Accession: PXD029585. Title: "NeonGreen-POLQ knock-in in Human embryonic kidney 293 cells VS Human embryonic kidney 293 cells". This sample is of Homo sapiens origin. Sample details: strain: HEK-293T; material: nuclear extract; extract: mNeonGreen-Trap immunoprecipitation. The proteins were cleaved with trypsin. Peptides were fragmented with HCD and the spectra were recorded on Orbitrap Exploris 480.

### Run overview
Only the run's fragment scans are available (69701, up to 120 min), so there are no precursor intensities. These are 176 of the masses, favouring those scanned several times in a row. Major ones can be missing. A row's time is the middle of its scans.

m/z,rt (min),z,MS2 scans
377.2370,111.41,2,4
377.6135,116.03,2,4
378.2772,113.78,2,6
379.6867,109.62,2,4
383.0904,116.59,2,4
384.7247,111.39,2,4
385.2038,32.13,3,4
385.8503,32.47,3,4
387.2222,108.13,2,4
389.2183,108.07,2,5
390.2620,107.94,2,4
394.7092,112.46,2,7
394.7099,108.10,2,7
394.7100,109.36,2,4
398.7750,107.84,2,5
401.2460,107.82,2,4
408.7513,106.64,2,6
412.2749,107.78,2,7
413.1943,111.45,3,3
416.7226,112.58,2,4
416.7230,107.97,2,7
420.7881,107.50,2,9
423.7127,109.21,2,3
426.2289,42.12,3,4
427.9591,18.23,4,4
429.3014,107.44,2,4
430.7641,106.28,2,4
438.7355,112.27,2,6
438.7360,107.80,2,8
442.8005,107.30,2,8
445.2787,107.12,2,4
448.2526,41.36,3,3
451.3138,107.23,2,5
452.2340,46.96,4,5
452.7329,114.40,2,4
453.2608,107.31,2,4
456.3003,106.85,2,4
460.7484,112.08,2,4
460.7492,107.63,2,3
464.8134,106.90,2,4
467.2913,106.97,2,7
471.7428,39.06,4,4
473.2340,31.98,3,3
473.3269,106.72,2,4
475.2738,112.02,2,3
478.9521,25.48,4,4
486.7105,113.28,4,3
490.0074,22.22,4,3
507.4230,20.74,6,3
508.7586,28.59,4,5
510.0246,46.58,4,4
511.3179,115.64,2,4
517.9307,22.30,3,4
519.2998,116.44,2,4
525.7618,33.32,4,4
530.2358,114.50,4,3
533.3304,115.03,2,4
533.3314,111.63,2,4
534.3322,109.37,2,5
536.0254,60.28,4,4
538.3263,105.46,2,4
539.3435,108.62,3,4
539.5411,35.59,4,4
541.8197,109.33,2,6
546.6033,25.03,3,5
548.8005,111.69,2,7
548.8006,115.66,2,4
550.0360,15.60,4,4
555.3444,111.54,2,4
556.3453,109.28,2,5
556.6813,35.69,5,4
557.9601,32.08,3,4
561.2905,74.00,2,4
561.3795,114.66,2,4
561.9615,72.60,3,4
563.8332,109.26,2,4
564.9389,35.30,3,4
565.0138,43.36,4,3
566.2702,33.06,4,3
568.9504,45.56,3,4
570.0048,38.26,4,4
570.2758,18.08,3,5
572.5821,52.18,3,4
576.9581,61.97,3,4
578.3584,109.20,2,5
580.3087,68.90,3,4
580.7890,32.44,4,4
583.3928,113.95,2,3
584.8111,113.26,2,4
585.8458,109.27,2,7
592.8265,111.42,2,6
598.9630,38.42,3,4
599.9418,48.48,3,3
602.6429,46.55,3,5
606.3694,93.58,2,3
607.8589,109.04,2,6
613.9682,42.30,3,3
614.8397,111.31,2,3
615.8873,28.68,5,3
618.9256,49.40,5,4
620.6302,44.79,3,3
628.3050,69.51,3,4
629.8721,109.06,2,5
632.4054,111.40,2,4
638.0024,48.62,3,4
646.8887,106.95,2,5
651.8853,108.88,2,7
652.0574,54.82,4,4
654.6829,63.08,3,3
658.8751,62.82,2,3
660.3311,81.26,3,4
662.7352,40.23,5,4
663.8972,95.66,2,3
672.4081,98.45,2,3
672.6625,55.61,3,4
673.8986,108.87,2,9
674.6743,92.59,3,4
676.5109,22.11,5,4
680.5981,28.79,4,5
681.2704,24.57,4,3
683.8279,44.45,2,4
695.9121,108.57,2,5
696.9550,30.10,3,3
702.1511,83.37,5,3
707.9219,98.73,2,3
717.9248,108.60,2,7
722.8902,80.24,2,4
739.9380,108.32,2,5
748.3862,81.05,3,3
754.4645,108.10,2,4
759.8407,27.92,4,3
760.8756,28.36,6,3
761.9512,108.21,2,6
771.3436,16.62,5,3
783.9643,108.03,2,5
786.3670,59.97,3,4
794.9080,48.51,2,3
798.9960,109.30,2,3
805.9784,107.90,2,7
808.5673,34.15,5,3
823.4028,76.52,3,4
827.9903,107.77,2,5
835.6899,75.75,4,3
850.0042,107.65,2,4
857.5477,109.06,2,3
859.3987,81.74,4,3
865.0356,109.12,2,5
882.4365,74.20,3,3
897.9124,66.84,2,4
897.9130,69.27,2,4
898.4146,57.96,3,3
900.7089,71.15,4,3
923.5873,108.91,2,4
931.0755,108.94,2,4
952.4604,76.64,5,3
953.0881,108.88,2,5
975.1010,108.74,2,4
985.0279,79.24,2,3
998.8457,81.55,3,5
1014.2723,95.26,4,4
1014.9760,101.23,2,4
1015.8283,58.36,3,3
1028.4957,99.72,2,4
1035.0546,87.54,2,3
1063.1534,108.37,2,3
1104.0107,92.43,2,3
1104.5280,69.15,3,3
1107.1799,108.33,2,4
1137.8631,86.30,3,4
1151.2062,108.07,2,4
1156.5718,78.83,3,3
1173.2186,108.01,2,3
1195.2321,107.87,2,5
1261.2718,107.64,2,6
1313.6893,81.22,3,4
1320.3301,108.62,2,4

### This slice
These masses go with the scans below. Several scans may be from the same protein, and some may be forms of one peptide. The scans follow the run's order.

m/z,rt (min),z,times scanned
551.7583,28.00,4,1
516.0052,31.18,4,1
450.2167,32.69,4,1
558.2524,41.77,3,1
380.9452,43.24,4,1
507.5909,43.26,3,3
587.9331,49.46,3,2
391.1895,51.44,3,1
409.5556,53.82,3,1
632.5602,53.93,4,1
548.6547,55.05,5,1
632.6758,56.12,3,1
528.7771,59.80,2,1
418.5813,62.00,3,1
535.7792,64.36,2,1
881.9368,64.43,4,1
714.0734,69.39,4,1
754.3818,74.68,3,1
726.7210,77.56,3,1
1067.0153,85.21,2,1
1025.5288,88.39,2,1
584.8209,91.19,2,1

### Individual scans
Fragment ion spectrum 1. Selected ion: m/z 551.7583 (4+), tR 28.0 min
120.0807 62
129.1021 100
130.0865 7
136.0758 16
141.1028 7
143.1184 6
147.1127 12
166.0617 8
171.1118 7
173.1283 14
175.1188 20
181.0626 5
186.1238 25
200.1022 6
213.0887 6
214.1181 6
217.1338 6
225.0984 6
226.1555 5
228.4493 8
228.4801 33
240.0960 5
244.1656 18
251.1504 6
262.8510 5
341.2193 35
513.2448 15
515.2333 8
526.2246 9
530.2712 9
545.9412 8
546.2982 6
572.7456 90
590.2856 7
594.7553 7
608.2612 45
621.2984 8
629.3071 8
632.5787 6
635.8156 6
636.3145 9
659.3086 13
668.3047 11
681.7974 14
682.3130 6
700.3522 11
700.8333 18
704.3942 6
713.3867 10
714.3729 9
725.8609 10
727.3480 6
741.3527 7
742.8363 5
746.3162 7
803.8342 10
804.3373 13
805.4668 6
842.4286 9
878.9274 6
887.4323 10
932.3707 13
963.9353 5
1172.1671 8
Candidate: ARREEEEEDAFEDEKPPK (99%)
Fragment assignments:
147.1127	y1+
244.1656	y2+
341.2193	y3+
171.1118	y3++
713.3867	y6+
842.4286	y7+
515.2333	b8++
572.7456	b9++
608.2612	b10++
681.7974	b11++
746.3162	b12++
803.8342	b13++
129.1021	y1-H2O+
130.0865	y1-NH3+
226.1555	y2-H2O+
120.0807	imm. F
804.3373	b13++ isotope

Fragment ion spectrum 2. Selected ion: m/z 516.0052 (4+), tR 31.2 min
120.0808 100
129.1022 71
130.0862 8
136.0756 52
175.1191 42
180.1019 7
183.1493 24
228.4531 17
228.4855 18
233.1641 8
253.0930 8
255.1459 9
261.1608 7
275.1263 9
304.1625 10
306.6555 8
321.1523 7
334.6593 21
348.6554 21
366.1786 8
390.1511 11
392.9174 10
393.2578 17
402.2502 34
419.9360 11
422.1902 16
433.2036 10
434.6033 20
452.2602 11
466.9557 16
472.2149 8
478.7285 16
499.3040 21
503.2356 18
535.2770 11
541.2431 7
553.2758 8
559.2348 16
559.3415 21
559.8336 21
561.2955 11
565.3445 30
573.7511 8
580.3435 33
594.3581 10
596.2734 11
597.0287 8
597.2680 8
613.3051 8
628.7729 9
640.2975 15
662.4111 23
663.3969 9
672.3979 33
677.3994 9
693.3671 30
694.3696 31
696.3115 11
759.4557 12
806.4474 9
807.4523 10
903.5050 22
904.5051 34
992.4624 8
Candidate: RADESHFLIENSTKEER (99%)
Fragment assignments:
175.1191	y1+
304.1625	y2+
433.2036	y3+
561.2955	y4+
992.4624	y8+
553.2758	y9++
472.2149	b4+
696.3115	b6+
348.6554	b6++
422.1902	b7++
478.7285	b8++
535.2770	b9++
541.2431	b5-H2O+
120.0808	imm. F
Probable co-eluting peptide: HHDIHPINQYLR/3 at m/z 514.94, with b2+ 275.1263, b3+ 390.1511, b4+ 503.2356, b5+ 640.2975, y5+ 693.3671, y6+ 806.4474, y7+ 903.5050

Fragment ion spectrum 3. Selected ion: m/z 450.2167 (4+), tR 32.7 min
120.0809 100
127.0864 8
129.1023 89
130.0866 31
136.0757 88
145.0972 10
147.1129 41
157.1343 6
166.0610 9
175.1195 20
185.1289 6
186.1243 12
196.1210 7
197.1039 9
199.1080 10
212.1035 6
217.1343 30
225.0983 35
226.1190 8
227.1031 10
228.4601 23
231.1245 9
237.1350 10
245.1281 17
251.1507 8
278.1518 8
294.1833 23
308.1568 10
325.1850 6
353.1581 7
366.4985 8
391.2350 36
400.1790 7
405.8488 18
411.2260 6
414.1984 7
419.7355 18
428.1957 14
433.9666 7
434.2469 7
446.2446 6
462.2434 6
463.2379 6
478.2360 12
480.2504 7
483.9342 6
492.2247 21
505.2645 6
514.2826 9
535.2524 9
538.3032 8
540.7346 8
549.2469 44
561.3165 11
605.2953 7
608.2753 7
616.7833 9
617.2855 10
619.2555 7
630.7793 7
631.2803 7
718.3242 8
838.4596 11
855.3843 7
Candidate: SHQEHVHQNYFPFK (99%)
Fragment assignments:
147.1129	y1+
294.1833	y2+
391.2350	y3+
196.1210	y3++
538.3032	y4+
225.0983	b2+
353.1581	b3+
619.2555	b5+
718.3242	b6+
855.3843	b7+
428.1957	b7++
492.2247	b8++
549.2469	b9++
366.4985	b9+++
630.7793	b10++
129.1023	y1-H2O+
130.0866	y1-NH3+
540.7346	b9-NH3++
197.1039	a2+
217.1343	int(FP-CO)
237.1350	int(HV)
245.1281	int(FP)
120.0809	imm. F
136.0757	imm. Y
631.2803	b10++ isotope

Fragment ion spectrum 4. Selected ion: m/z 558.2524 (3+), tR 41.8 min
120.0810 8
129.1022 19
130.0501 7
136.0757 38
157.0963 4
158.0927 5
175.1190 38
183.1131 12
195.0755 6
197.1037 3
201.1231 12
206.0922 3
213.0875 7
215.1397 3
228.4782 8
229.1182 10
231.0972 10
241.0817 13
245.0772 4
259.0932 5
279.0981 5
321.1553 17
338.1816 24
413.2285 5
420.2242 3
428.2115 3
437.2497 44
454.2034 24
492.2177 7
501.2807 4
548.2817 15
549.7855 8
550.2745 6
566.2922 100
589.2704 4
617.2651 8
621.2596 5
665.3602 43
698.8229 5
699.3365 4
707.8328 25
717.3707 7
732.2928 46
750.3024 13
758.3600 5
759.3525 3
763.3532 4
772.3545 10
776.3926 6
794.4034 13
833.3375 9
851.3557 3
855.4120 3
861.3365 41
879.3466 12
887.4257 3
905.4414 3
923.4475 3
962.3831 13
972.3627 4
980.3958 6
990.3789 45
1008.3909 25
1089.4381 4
Candidate: EEGRYDEEVEVYR (99%)
Fragment assignments:
175.1190	y1+
338.1816	y2+
437.2497	y3+
566.2922	y4+
665.3602	y5+
794.4034	y6+
923.4475	y7+
707.8328	y11++
772.3545	y12++
259.0932	b2+
750.3024	b6+
879.3466	b7+
1008.3909	b8+
158.0927	y1-NH3+
321.1553	y2-NH3+
420.2242	y3-NH3+
548.2817	y4-H2O+
776.3926	y6-H2O+
905.4414	y7-H2O+
698.8229	y11-H2O++
763.3532	y12-H2O++
241.0817	b2-H2O+
454.2034	b4-H2O+
617.2651	b5-H2O+
732.2928	b6-H2O+
861.3365	b7-H2O+
990.3789	b8-H2O+
1089.4381	b9-H2O+
231.0972	a2+
851.3557	a7+
980.3958	a8+
201.1231	int(EV-CO)
229.1182	int(EV)
245.0772	int(DE)
279.0981	int(YD)
492.2177	int(GRYD)
136.0757	imm. Y

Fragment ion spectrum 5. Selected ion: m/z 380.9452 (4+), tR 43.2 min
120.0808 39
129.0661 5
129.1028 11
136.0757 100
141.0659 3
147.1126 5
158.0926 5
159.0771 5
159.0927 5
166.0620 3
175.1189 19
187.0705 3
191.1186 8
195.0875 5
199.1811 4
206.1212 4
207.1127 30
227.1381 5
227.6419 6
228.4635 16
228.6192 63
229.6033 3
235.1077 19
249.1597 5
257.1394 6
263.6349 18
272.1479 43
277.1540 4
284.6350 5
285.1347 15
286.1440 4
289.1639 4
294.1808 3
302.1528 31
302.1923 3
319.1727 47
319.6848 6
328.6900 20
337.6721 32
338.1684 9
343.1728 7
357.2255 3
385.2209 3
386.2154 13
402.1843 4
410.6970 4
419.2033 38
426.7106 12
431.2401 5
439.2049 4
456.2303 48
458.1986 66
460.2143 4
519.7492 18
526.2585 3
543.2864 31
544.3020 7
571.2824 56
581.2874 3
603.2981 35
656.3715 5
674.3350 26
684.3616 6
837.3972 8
Candidate: GERDLIYAFHGSR (99%)
Fragment assignments:
175.1189	y1+
319.1727	y3+
456.2303	y4+
228.6192	y4++
603.2981	y5+
302.1528	y5++
674.3350	y6+
337.6721	y6++
837.3972	y7+
419.2033	y7++
187.0705	b2+
343.1728	b3+
458.1986	b4+
229.6033	b4++
571.2824	b5+
286.1440	b5++
684.3616	b6+
158.0926	y1-NH3+
439.2049	y4-NH3+
581.2874	y10-NH3++
159.0771	a2+
543.2864	a5+
656.3715	a6+
195.0875	int(HG)
207.1127	int(YA-CO)
235.1077	int(YA)
249.1597	int(IY-CO)
257.1394	int(FH-CO)
277.1540	int(IY)
285.1347	int(FH)
385.2209	int(RDL)
120.0808	imm. F
136.0757	imm. Y

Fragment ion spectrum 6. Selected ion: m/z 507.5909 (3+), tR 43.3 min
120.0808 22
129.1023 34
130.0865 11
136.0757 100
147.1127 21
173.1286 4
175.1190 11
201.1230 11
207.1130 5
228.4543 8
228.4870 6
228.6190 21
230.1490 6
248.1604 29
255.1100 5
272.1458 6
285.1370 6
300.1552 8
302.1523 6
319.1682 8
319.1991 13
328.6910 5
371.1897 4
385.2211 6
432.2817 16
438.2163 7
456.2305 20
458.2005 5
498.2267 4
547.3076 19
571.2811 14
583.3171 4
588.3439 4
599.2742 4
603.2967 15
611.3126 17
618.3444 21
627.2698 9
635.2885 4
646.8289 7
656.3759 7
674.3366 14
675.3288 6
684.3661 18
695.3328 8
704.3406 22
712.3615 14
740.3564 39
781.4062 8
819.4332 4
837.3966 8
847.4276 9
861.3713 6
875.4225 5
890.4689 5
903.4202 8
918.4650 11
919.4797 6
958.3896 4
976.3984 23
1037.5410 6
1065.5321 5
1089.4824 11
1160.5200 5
Same neutral mass as scan 5, in a different charge state and at about the same time. Recurring here: that scan's y1+, y3+, y4+, y4++, y5+, y5++, y6+ and y7+.
Candidate: GERDLIYAFHGSR (99%)
Fragment assignments:
175.1190	y1+
319.1682	y3+
456.2305	y4+
228.6190	y4++
603.2967	y5+
302.1523	y5++
674.3366	y6+
837.3966	y7+
458.2005	b4+
571.2811	b5+
684.3661	b6+
847.4276	b7+
918.4650	b8+
1065.5321	b9+
438.2163	y4-H2O+
819.4332	a7+
890.4689	a8+
1037.5410	a9+
385.2211	int(RDL)
120.0808	imm. F
136.0757	imm. Y

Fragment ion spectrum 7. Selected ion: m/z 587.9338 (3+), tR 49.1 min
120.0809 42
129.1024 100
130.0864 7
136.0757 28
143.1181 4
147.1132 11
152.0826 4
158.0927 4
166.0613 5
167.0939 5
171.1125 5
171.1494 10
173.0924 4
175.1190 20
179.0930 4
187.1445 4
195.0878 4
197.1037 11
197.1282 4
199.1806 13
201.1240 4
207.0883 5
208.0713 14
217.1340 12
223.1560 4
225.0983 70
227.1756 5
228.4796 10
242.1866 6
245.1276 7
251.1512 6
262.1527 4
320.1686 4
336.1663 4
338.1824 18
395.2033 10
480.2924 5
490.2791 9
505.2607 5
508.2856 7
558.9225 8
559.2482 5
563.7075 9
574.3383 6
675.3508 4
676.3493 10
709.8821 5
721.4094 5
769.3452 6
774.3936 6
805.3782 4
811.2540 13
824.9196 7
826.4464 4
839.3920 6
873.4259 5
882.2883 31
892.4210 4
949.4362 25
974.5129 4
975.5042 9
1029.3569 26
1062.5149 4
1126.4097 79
Candidate: SHLGLKPFACD[-18.0106]ECGM[+15.9949]R (50%); or SHLGLKPFACDE[-18.0106]CGM[+15.9949]R (35%)
The site of the modification is ambiguous.
Fragment assignments for the leading candidate:
175.1190	y1+
811.2540	y7+
882.2883	y8+
1029.3569	y9+
1126.4097	y10+
563.7075	y10++
769.3452	y14++
558.9225	y15+++
225.0983	b2+
338.1824	b3+
395.2033	b4+
508.2856	b5+
158.0927	y1-NH3+
207.0883	b2-H2O+
320.1686	b3-H2O+
490.2791	b5-H2O+
197.1037	a2+
480.2924	a5+
143.1181	int(LG-CO)
171.1125	int(LG)
217.1340	int(PF-CO)
223.1560	int(HL-CO)
242.1866	int(LK)
245.1276	int(PF)
251.1512	int(HL)
120.0809	imm. F

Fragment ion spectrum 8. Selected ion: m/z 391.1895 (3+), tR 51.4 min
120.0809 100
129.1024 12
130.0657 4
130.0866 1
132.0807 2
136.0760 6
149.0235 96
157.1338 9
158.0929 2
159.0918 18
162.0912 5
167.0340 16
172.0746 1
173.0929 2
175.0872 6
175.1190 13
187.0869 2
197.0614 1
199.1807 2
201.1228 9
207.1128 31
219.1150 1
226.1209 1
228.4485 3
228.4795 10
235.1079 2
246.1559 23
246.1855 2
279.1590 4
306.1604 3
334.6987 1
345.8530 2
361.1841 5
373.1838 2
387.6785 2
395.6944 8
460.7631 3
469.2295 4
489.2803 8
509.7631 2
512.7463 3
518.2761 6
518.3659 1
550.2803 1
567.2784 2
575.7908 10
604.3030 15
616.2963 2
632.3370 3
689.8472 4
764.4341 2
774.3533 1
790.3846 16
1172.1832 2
Candidate: FSFWDKDAR (99%)
Fragment assignments:
175.1190	y1+
246.1559	y2+
361.1841	y3+
489.2803	y4+
604.3030	y5+
790.3846	y6+
395.6944	y6++
469.2295	y7++
512.7463	y8++
235.1079	b2+
158.0929	y1-NH3+
207.1128	a2+
120.0809	imm. F
159.0918	imm. W

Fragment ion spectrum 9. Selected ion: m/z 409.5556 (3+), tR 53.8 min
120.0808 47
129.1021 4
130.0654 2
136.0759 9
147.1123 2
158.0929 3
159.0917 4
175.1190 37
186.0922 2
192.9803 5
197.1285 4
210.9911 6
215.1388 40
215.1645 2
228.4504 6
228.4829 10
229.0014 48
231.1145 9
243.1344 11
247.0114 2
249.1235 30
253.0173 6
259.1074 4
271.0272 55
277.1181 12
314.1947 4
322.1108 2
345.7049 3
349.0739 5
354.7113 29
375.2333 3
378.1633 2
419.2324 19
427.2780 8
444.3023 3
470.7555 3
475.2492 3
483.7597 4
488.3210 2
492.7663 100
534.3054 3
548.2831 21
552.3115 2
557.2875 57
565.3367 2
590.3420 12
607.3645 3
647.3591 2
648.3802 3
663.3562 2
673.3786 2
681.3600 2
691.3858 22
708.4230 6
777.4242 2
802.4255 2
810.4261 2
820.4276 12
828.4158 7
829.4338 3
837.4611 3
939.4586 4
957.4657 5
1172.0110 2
Candidate: LEFETYLRR (99%)
Fragment assignments:
175.1190	y1+
444.3023	y3+
607.3645	y4+
354.7113	y5++
837.4611	y6+
419.2324	y6++
492.7663	y7++
557.2875	y8++
243.1344	b2+
158.0929	y1-NH3+
314.1947	y2-NH3+
427.2780	y3-NH3+
590.3420	y4-NH3+
691.3858	y5-NH3+
345.7049	y5-H2O++
820.4276	y6-NH3+
483.7597	y7-H2O++
548.2831	y8-H2O++
215.1388	a2+
249.1235	int(EF-CO)
259.1074	int(EF-H2O)
277.1181	int(EF)
378.1633	int(FET)
534.3054	int(TYLR)
120.0808	imm. F
136.0759	imm. Y

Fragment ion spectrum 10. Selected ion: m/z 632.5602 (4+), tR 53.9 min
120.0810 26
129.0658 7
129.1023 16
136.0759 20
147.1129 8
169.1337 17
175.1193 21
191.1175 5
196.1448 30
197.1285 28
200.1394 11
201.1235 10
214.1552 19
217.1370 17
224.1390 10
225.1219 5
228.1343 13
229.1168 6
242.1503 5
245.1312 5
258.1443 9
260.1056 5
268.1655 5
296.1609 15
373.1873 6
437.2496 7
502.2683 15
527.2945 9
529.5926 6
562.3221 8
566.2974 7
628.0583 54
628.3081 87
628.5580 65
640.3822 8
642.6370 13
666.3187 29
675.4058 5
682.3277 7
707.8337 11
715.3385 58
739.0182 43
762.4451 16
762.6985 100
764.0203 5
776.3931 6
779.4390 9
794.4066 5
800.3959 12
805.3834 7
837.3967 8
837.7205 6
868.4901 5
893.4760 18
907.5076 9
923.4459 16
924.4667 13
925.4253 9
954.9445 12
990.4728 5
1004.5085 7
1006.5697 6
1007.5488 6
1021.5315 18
Relative to scan 4, this peptide measures about 854.48 Da heavier. The peaks in common include scan 4's y1+, y3+, y4+, y6+, y7+ and y11++.
Candidate: QLAAFAPREEGRYDEEVEVYR (99%)
Fragment assignments:
175.1193	y1+
437.2496	y3+
566.2974	y4+
794.4066	y6+
923.4459	y7+
707.8337	y11++
642.6370	y15+++
666.3187	y16+++
715.3385	y17+++
739.0182	y18+++
762.6985	y19+++
800.3959	y20+++
242.1503	b2+
776.3931	y6-H2O+
954.9445	y15-NH3++
224.1390	b2-H2O+
225.1219	b2-NH3+
296.1609	b3-NH3+
214.1552	a2+
628.0583	p-H2O++++
628.3081	p-NH3++++
201.1235	int(EV-CO)
229.1168	int(EV)
120.0810	imm. F
136.0759	imm. Y
628.5580	p-NH3++++ isotope

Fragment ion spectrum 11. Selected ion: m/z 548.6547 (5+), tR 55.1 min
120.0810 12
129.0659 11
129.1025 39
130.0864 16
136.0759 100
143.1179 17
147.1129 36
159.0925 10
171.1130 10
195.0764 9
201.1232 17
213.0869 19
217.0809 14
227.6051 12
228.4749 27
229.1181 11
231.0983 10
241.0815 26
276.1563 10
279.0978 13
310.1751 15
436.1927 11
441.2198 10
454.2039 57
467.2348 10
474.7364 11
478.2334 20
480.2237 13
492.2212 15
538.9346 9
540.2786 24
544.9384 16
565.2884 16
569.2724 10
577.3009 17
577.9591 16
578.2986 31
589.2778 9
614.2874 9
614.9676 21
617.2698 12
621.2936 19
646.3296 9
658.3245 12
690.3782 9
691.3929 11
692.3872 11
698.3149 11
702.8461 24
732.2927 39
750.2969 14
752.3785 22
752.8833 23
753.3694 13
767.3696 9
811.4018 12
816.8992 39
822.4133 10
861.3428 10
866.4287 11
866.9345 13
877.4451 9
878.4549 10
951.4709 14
Candidate: EEGRYDEEVEVYRHHLEQMYK (99%)
Fragment assignments:
147.1129	y1+
310.1751	y2+
441.2198	y3+
569.2724	y4+
698.3149	y5+
811.4018	y6+
474.7364	y7++
702.8461	y10++
752.3785	y11++
816.8992	y12++
544.9384	y12+++
866.4287	y13++
577.9591	y13+++
750.2969	b6+
129.1025	y1-H2O+
130.0864	y1-NH3+
241.0815	b2-H2O+
454.2039	b4-H2O+
227.6051	b4-H2O++
617.2698	b5-H2O+
732.2927	b6-H2O+
861.3428	b7-H2O+
231.0983	a2+
201.1232	int(EV-CO)
229.1181	int(EV)
279.0978	int(YD)
492.2212	int(GRYD)
136.0759	imm. Y
578.2986	y13+++ isotope
752.8833	y11++ isotope
866.9345	y13++ isotope

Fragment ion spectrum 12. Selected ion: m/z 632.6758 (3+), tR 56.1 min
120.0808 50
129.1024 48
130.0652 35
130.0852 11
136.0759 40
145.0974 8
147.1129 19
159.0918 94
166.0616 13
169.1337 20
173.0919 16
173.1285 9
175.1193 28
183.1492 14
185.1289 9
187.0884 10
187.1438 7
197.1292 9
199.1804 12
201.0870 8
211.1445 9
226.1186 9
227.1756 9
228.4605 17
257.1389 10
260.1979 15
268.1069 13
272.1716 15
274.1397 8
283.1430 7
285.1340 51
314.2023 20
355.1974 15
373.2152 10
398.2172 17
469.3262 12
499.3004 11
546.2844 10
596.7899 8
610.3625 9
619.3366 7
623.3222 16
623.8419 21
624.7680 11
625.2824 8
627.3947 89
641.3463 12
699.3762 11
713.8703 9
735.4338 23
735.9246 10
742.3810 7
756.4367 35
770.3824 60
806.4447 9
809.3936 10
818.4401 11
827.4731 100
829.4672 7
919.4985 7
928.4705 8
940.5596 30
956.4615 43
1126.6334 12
Candidate: FHLATAEWIAEPVRQK (99%)
Fragment assignments:
147.1129	y1+
627.3947	y5+
314.2023	y5++
756.4367	y6+
827.4731	y7+
940.5596	y8+
1126.6334	y9+
806.4447	y14++
285.1340	b2+
398.2172	b3+
641.3463	b6+
770.3824	b7+
956.4615	b8+
129.1024	y1-H2O+
130.0852	y1-NH3+
610.3625	y5-NH3+
619.3366	y10-H2O++
623.3222	b6-H2O+
257.1389	a2+
928.4705	a8+
145.0974	int(AT-CO)
169.1337	int(PV-CO)
173.0919	int(AT)
185.1289	int(LA)
197.1292	int(PV)
201.0870	int(AE)
120.0808	imm. F
159.0918	imm. W

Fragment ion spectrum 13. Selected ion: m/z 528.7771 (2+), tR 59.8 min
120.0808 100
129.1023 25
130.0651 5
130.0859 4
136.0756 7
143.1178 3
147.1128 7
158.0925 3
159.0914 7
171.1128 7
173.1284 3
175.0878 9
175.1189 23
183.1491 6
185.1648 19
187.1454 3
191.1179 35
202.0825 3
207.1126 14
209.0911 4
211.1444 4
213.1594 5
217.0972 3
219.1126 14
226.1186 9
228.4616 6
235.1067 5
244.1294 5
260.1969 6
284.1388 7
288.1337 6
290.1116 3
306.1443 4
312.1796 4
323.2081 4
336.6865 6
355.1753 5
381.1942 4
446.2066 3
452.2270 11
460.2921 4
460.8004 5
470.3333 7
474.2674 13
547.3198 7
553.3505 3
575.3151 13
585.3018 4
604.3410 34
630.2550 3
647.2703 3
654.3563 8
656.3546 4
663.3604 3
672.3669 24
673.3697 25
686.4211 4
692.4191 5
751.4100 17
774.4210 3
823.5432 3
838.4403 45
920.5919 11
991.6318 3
Candidate: AFSFGSALTR (99%)
Fragment assignments:
175.1189	y1+
460.2921	y4+
547.3198	y5+
604.3410	y6+
751.4100	y7+
838.4403	y8+
219.1126	b2+
306.1443	b3+
158.0925	y1-NH3+
288.1337	b3-H2O+
191.1179	a2+
207.1126	int(FS-CO)
217.0972	int(FS-H2O)
235.1067	int(FS)
120.0808	imm. F
Probable co-eluting peptide: IVPPWAPPKQPILK/3 at m/z 528.66, with y1+ 147.1128, b2+ 213.1594, y2+ 260.1969, y4+ 470.3333, y7+ 823.5432, y8+ 920.5919, y9+ 991.6318

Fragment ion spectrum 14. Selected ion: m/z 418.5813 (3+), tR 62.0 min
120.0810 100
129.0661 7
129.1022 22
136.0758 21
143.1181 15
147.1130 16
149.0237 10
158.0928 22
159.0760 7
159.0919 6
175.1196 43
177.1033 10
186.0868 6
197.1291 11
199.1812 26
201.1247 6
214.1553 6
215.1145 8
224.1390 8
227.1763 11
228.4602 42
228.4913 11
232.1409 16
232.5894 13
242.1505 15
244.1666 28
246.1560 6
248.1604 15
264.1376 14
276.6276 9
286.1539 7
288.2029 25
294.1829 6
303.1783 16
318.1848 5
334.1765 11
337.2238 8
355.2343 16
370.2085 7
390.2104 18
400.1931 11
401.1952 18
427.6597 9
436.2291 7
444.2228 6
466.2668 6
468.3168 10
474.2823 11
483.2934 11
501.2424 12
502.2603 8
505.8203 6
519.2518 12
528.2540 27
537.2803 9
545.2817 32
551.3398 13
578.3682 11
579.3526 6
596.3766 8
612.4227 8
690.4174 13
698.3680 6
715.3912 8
Candidate: QLLLQLNQQR (99%)
Fragment assignments:
175.1196	y1+
303.1783	y2+
545.2817	y4+
242.1505	b2+
355.2343	b3+
468.3168	b4+
596.3766	b5+
158.0928	y1-NH3+
286.1539	y2-NH3+
528.2540	y4-NH3+
224.1390	b2-H2O+
337.2238	b3-H2O+
578.3682	b5-H2O+
579.3526	b5-NH3+
214.1553	a2+

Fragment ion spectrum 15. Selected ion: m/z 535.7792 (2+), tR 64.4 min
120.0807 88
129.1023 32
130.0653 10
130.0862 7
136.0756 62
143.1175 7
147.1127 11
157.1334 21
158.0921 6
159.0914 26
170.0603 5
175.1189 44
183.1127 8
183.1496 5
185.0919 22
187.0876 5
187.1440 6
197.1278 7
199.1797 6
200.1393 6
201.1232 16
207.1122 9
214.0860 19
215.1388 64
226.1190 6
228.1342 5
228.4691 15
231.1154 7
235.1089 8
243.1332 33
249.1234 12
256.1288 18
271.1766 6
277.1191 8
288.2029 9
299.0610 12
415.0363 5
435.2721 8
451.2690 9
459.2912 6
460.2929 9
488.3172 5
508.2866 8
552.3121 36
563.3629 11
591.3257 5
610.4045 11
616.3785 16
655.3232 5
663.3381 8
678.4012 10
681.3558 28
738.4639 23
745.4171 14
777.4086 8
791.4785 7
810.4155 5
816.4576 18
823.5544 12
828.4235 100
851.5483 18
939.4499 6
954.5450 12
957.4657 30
Against scan 9, this peptide measures about 156.10 Da lighter. Recurring here: that scan's b2+ and y1+. Moved by the same mass: scan 9's y3+ to 288.2029 (y2+ here), y4+ to 451.2690 (y3+ here), y6+ to 681.3558 (y5+ here).
Candidate: LEFETYLR (99%)
Fragment assignments:
175.1189	y1+
288.2029	y2+
451.2690	y3+
552.3121	y4+
681.3558	y5+
828.4235	y6+
957.4657	y7+
243.1332	b2+
158.0921	y1-NH3+
271.1766	y2-NH3+
810.4155	y6-H2O+
939.4499	y7-H2O+
215.1388	a2+
249.1234	int(EF-CO)
277.1191	int(EF)
120.0807	imm. F
136.0756	imm. Y

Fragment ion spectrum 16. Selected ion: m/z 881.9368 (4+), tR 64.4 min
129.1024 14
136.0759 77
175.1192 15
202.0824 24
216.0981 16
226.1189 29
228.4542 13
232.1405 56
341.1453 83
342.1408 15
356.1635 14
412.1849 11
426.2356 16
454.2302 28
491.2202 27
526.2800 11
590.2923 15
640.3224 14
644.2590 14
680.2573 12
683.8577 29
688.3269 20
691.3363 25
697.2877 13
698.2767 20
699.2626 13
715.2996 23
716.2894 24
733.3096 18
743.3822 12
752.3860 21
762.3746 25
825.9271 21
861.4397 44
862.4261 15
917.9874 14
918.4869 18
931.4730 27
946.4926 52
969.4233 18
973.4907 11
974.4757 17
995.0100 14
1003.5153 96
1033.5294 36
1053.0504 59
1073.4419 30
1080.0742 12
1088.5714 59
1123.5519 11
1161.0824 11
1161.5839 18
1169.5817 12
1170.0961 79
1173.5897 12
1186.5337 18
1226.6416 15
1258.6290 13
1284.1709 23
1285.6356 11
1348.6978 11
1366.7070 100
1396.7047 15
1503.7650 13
Candidate: SNGTNTSAPQDIYAVNGIAFHPVHGTLATVGSDGR (99%)
Fragment assignments:
175.1192	y1+
232.1405	y2+
491.2202	y5+
590.2923	y6+
691.3363	y7+
762.3746	y8+
1033.5294	y11+
1366.7070	y14+
683.8577	y14++
1503.7650	y15+
752.3860	y15++
825.9271	y16++
861.4397	y17++
917.9874	y18++
946.4926	y19++
1003.5153	y20++
1053.0504	y21++
1088.5714	y22++
1170.0961	y23++
1226.6416	y24++
1396.7047	y27++
931.4730	y27+++
202.0824	b2+
733.3096	b8+
1073.4419	b11+
1186.5337	b12+
1348.6978	y14-H2O+
743.3822	y15-H2O++
995.0100	y20-NH3++
1161.0824	y23-H2O++
1161.5839	y23-NH3++
342.1408	b4-H2O+
644.2590	b7-H2O+
715.2996	b8-H2O+
716.2894	b8-NH3+
216.0981	int(TN)
226.1189	int(PQ)
341.1453	int(PQD)
412.1849	int(APQD)
454.2302	int(PQDI)
688.3269	int(PQDIYA)
136.0759	imm. Y
918.4869	y18++ isotope

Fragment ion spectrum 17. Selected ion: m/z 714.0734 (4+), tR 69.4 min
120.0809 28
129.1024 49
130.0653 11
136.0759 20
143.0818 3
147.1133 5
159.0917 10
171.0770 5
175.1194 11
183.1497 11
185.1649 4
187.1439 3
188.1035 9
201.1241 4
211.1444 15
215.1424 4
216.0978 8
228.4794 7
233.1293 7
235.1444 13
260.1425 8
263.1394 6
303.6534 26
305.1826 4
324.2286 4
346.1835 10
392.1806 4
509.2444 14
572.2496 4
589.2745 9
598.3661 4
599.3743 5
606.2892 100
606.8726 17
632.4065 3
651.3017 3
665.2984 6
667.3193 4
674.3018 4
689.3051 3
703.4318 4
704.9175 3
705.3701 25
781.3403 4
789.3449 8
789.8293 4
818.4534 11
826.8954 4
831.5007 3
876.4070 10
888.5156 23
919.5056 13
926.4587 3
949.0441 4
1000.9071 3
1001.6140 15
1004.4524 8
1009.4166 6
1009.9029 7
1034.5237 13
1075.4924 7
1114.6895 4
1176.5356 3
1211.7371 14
Candidate: MKPTHT[-18.0106]M[+15.9949]VNCWFCNQDTLVPYGNR (15%); or MKPT[-18.0106]HTM[+15.9949]VNCWFCNQDTLVPYGNR (15%)
The site of the modification is ambiguous.
Fragment assignments for the leading candidate:
175.1194	y1+
346.1835	y3+
509.2444	y4+
606.2892	y5+
303.6534	y5++
705.3701	y6+
818.4534	y7+
919.5056	y8+
1034.5237	y9+
260.1425	b2+
589.2745	y5-NH3+
1009.4166	b17-H2O++
1009.9029	b17-NH3++
120.0809	imm. F
136.0759	imm. Y
159.0917	imm. W

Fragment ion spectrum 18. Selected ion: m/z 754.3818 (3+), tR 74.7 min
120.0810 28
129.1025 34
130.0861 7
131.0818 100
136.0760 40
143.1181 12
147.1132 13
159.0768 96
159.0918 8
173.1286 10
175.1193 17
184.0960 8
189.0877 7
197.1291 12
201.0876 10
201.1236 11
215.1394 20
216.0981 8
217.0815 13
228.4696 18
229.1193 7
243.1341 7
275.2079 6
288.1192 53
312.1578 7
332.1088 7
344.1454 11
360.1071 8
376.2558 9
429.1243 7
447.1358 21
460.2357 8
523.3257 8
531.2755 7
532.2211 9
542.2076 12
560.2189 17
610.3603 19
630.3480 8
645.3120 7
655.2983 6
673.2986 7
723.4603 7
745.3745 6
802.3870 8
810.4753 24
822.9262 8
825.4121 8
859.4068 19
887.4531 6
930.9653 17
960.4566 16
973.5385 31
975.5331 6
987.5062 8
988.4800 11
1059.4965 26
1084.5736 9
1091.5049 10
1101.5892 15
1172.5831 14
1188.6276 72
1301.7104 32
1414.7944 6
Candidate: SAELSEDDLLSQYSLSFTKK (90%)
Fragment assignments:
147.1132	y1+
275.2079	y2+
376.2558	y3+
523.3257	y4+
610.3603	y5+
810.4753	y7+
973.5385	y8+
1101.5892	y9+
1188.6276	y10+
1301.7104	y11+
1414.7944	y12+
822.9262	y14++
887.4531	y15++
930.9653	y16++
987.5062	y17++
159.0768	b2+
288.1192	b3+
129.1025	y1-H2O+
130.0861	y1-NH3+
1084.5736	y9-NH3+
131.0818	a2+
173.1286	int(LS-CO)
189.0877	int(SE-CO)
201.0876	int(AE)
201.1236	int(LS)
215.1394	int(EL-CO)
216.0981	int(SQ)
217.0815	int(SE)
229.1193	int(DL)
243.1341	int(EL)
332.1088	int(SED)
344.1454	int(DDL)
360.1071	int(EDD)
447.1358	int(SEDD)
120.0810	imm. F
136.0760	imm. Y

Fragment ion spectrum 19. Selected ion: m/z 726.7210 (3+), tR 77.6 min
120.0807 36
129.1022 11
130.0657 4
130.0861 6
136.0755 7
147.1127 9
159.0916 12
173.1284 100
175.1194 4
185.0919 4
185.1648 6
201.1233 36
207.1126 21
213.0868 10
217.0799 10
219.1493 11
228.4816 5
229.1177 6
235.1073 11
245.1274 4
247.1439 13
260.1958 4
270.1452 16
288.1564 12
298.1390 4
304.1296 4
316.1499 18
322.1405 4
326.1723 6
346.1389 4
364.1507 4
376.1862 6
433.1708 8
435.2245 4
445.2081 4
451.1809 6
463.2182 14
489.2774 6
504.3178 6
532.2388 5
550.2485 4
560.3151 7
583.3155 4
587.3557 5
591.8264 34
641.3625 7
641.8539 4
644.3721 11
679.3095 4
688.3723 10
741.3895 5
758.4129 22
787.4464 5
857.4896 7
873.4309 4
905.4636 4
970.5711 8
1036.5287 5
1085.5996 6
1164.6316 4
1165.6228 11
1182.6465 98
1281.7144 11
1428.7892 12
Candidate: SLSFSEVFVPDLVNGPTNKK (99%)
Fragment assignments:
147.1127	y1+
587.3557	y5+
644.3721	y6+
758.4129	y7+
857.4896	y8+
970.5711	y9+
1085.5996	y10+
1182.6465	y11+
591.8264	y11++
1281.7144	y12+
641.3625	y12++
1428.7892	y13+
201.1233	b2+
288.1564	b3+
435.2245	b4+
129.1022	y1-H2O+
130.0861	y1-NH3+
741.3895	y7-NH3+
1164.6316	y11-H2O+
1165.6228	y11-NH3+
583.3155	y11-NH3++
270.1452	b3-H2O+
173.1284	a2+
185.0919	int(PD-CO)
207.1126	int(SF-CO)
213.0868	int(PD)
217.0799	int(SE)
219.1493	int(VF-CO)
229.1177	int(EV)
235.1073	int(SF)
247.1439	int(VF)
298.1390	int(SEV-H2O)
304.1296	int(SFS-H2O)
316.1499	int(SEV)
322.1405	int(SFS)
326.1723	int(PDL)
346.1389	int(FSE-H2O)
364.1507	int(FSE)
376.1862	int(EVF)
451.1809	int(SFSE)
463.2182	int(FSEV)
120.0807	imm. F

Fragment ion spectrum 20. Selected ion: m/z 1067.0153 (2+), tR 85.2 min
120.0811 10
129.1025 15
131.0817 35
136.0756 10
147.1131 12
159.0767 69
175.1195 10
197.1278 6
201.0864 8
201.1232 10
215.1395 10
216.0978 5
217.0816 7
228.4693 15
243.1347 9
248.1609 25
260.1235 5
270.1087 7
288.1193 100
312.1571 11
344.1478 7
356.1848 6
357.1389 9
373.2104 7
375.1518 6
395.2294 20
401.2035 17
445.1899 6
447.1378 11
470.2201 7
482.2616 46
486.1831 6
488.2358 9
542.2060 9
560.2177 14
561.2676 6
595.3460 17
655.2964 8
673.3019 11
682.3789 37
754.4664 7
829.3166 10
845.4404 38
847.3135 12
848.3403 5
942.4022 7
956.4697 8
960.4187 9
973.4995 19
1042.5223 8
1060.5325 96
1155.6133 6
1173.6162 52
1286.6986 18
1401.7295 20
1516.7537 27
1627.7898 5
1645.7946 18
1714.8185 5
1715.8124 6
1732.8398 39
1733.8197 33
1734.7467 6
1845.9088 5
Against scan 18, this peptide measures about 128.11 Da lighter. The peaks in common include scan 18's b2+, b3+ and y1+. Shifted by that mass: scan 18's y5+ to 482.2616 (y4+ here), y7+ to 682.3789 (y6+ here), y8+ to 845.4404 (y7+ here), y9+ to 973.4995 (y8+ here), y10+ to 1060.5325 (y9+ here).
Candidate: SAELSEDDLLSQYSLSFTK (99%)
Fragment assignments:
147.1131	y1+
248.1609	y2+
395.2294	y3+
482.2616	y4+
595.3460	y5+
682.3789	y6+
845.4404	y7+
973.4995	y8+
1060.5325	y9+
1173.6162	y10+
1286.6986	y11+
1401.7295	y12+
1516.7537	y13+
1645.7946	y14+
1732.8398	y15+
1845.9088	y16+
159.0767	b2+
288.1193	b3+
401.2035	b4+
488.2358	b5+
960.4187	b9+
129.1025	y1-H2O+
956.4697	y8-NH3+
1042.5223	y9-H2O+
1155.6133	y10-H2O+
1627.7898	y14-H2O+
1714.8185	y15-H2O+
1715.8124	y15-NH3+
270.1087	b3-H2O+
470.2201	b5-H2O+
829.3166	b8-H2O+
942.4022	b9-H2O+
131.0817	a2+
260.1235	a3+
373.2104	a4+
201.0864	int(AE)
201.1232	int(LS)
215.1395	int(EL-CO)
216.0978	int(SQ)
217.0816	int(SE)
243.1347	int(EL)
344.1478	int(DDL)
445.1899	int(LSED)
447.1378	int(SEDD)
120.0811	imm. F
136.0756	imm. Y

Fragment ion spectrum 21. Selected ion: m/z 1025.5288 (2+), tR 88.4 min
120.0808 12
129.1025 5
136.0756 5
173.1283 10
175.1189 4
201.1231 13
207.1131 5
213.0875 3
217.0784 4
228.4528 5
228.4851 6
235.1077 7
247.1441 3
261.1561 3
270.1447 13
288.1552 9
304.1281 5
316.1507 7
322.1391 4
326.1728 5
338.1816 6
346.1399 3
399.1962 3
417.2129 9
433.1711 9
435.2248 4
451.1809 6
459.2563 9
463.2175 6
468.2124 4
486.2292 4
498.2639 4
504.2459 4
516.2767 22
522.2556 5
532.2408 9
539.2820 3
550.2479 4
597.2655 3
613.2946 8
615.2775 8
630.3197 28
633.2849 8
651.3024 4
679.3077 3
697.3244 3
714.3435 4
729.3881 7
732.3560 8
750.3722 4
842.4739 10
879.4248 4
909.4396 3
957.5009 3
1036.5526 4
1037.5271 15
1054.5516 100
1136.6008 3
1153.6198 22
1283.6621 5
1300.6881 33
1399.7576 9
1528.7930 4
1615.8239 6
Compared with scan 19, this peptide measures about 128.10 Da lighter. Shared peaks include that scan's b2+, b3+ and b4+. Moved by the same mass: scan 19's y5+ to 459.2563 (y4+ here), y6+ to 516.2767 (y5+ here), y7+ to 630.3197 (y6+ here), y8+ to 729.3881 (y7+ here), y9+ to 842.4739 (y8+ here).
Candidate: SLSFSEVFVPDLVNGPTNK (99%)
Fragment assignments:
261.1561	y2+
459.2563	y4+
516.2767	y5+
630.3197	y6+
729.3881	y7+
842.4739	y8+
957.5009	y9+
1054.5516	y10+
1153.6198	y11+
1300.6881	y12+
1399.7576	y13+
1528.7930	y14+
1615.8239	y15+
201.1231	b2+
288.1552	b3+
435.2248	b4+
522.2556	b5+
651.3024	b6+
750.3722	b7+
129.1025	y1-H2O+
498.2639	y5-H2O+
613.2946	y6-NH3+
1037.5271	y10-NH3+
1136.6008	y11-NH3+
1283.6621	y12-NH3+
270.1447	b3-H2O+
417.2129	b4-H2O+
504.2459	b5-H2O+
633.2849	b6-H2O+
732.3560	b7-H2O+
879.4248	b8-H2O+
173.1283	a2+
207.1131	int(SF-CO)
213.0875	int(PD)
235.1077	int(SF)
247.1441	int(VF)
304.1281	int(SFS-H2O)
316.1507	int(SEV)
322.1391	int(SFS)
326.1728	int(PDL)
451.1809	int(SFSE)
463.2175	int(FSEV)
539.2820	int(PDLVN)
120.0808	imm. F

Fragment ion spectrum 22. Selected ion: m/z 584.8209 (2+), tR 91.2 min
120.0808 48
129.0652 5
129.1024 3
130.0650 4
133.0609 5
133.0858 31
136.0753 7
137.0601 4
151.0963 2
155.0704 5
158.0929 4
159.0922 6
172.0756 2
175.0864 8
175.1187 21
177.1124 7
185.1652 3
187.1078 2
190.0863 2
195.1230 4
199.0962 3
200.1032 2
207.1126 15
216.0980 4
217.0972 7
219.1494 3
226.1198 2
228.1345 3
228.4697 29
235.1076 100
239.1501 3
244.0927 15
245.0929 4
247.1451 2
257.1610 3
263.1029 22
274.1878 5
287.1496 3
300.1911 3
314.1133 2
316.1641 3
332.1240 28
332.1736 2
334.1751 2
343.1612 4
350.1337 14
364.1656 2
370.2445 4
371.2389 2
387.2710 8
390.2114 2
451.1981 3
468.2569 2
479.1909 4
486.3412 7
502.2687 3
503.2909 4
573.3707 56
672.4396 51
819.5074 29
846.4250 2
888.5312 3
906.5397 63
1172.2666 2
Candidate: DFSFVSVLVR (99%)
Fragment assignments:
175.1187	y1+
274.1878	y2+
387.2710	y3+
486.3412	y4+
573.3707	y5+
672.4396	y6+
819.5074	y7+
906.5397	y8+
263.1029	b2+
350.1337	b3+
158.0929	y1-NH3+
257.1610	y2-NH3+
370.2445	y3-NH3+
888.5312	y8-H2O+
245.0929	b2-H2O+
332.1240	b3-H2O+
479.1909	b4-H2O+
235.1076	a2+
187.1078	int(VS)
219.1494	int(FV-CO)
247.1451	int(FV)
300.1911	int(SVL)
316.1641	int(SFV-H2O)
334.1751	int(SFV)
120.0808	imm. F

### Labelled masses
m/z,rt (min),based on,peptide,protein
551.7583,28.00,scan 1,ARREEEEEDAFEDEKPPK,XPC
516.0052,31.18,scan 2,RADESHFLIENSTKEER,TOPBP1
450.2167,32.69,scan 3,SHQEHVHQNYFPFK,ZFHX3
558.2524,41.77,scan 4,EEGRYDEEVEVYR,TMEM201
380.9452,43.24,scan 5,GERDLIYAFHGSR,PARP16
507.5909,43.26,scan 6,GERDLIYAFHGSR,PARP16
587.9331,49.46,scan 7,SHLGLKPFACD[-18.0106]ECGM[+15.9949]R (site uncertain),HIC2
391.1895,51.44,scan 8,FSFWDKDAR,RAE1
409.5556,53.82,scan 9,LEFETYLRR,XPC
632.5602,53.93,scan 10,QLAAFAPREEGRYDEEVEVYR,TMEM201
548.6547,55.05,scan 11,EEGRYDEEVEVYRHHLEQMYK,TMEM201
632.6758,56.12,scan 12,FHLATAEWIAEPVRQK,MRPL58
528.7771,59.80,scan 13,AFSFGSALTR,ZNF345
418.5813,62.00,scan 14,QLLLQLNQQR,HIC2
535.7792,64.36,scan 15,LEFETYLR,XPC
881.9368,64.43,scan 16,SNGTNTSAPQDIYAVNGIAFHPVHGTLATVGSDGR,RAE1
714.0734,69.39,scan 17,MKPTHT[-18.0106]M[+15.9949]VNCWFCNQDTLVPYGNR (only a guess),"TMEM201, if the peptide is right"
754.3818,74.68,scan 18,SAELSEDDLLSQYSLSFTKK,EXO1
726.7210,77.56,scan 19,SLSFSEVFVPDLVNGPTNKK,EXO1
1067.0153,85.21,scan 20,SAELSEDDLLSQYSLSFTK,EXO1
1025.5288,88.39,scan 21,SLSFSEVFVPDLVNGPTNK,EXO1
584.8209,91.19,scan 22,DFSFVSVLVR,ZNF345

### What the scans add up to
- Scans 1, 9 and 15: 3 peptides of DNA repair protein complementing XP-C cells (XPC, Q01831). These scans cover residues 27-44 and 184-192 of its 940 residues.
- Scans 4, 10 and 11: 3 peptides of Transmembrane protein 201 (TMEM201, Q5SNT2). These scans cover residues 134-162 of its 666 residues. Scan 17 may belong here too.
- Scans 7 and 14: 2 peptides of Hypermethylated in cancer 2 protein (HIC2, Q96JB3). These scans cover residues 31-40 and 554-569 of its 615 residues.
- Scans 8 and 16: 2 peptides of mRNA export factor RAE1 (RAE1, P78406). These scans cover residues 262-305 of its 368 residues.
- Scans 13 and 22: 2 peptides of Zinc finger protein 345 (ZNF345, Q14585). These scans cover residues 70-79 and 266-275 of its 488 residues.
- Scans 18, 19, 20 and 21: 4 peptides of Exonuclease 1 (EXO1, Q9UQ84). These scans cover residues 422-441 and 452-471 of its 846 residues.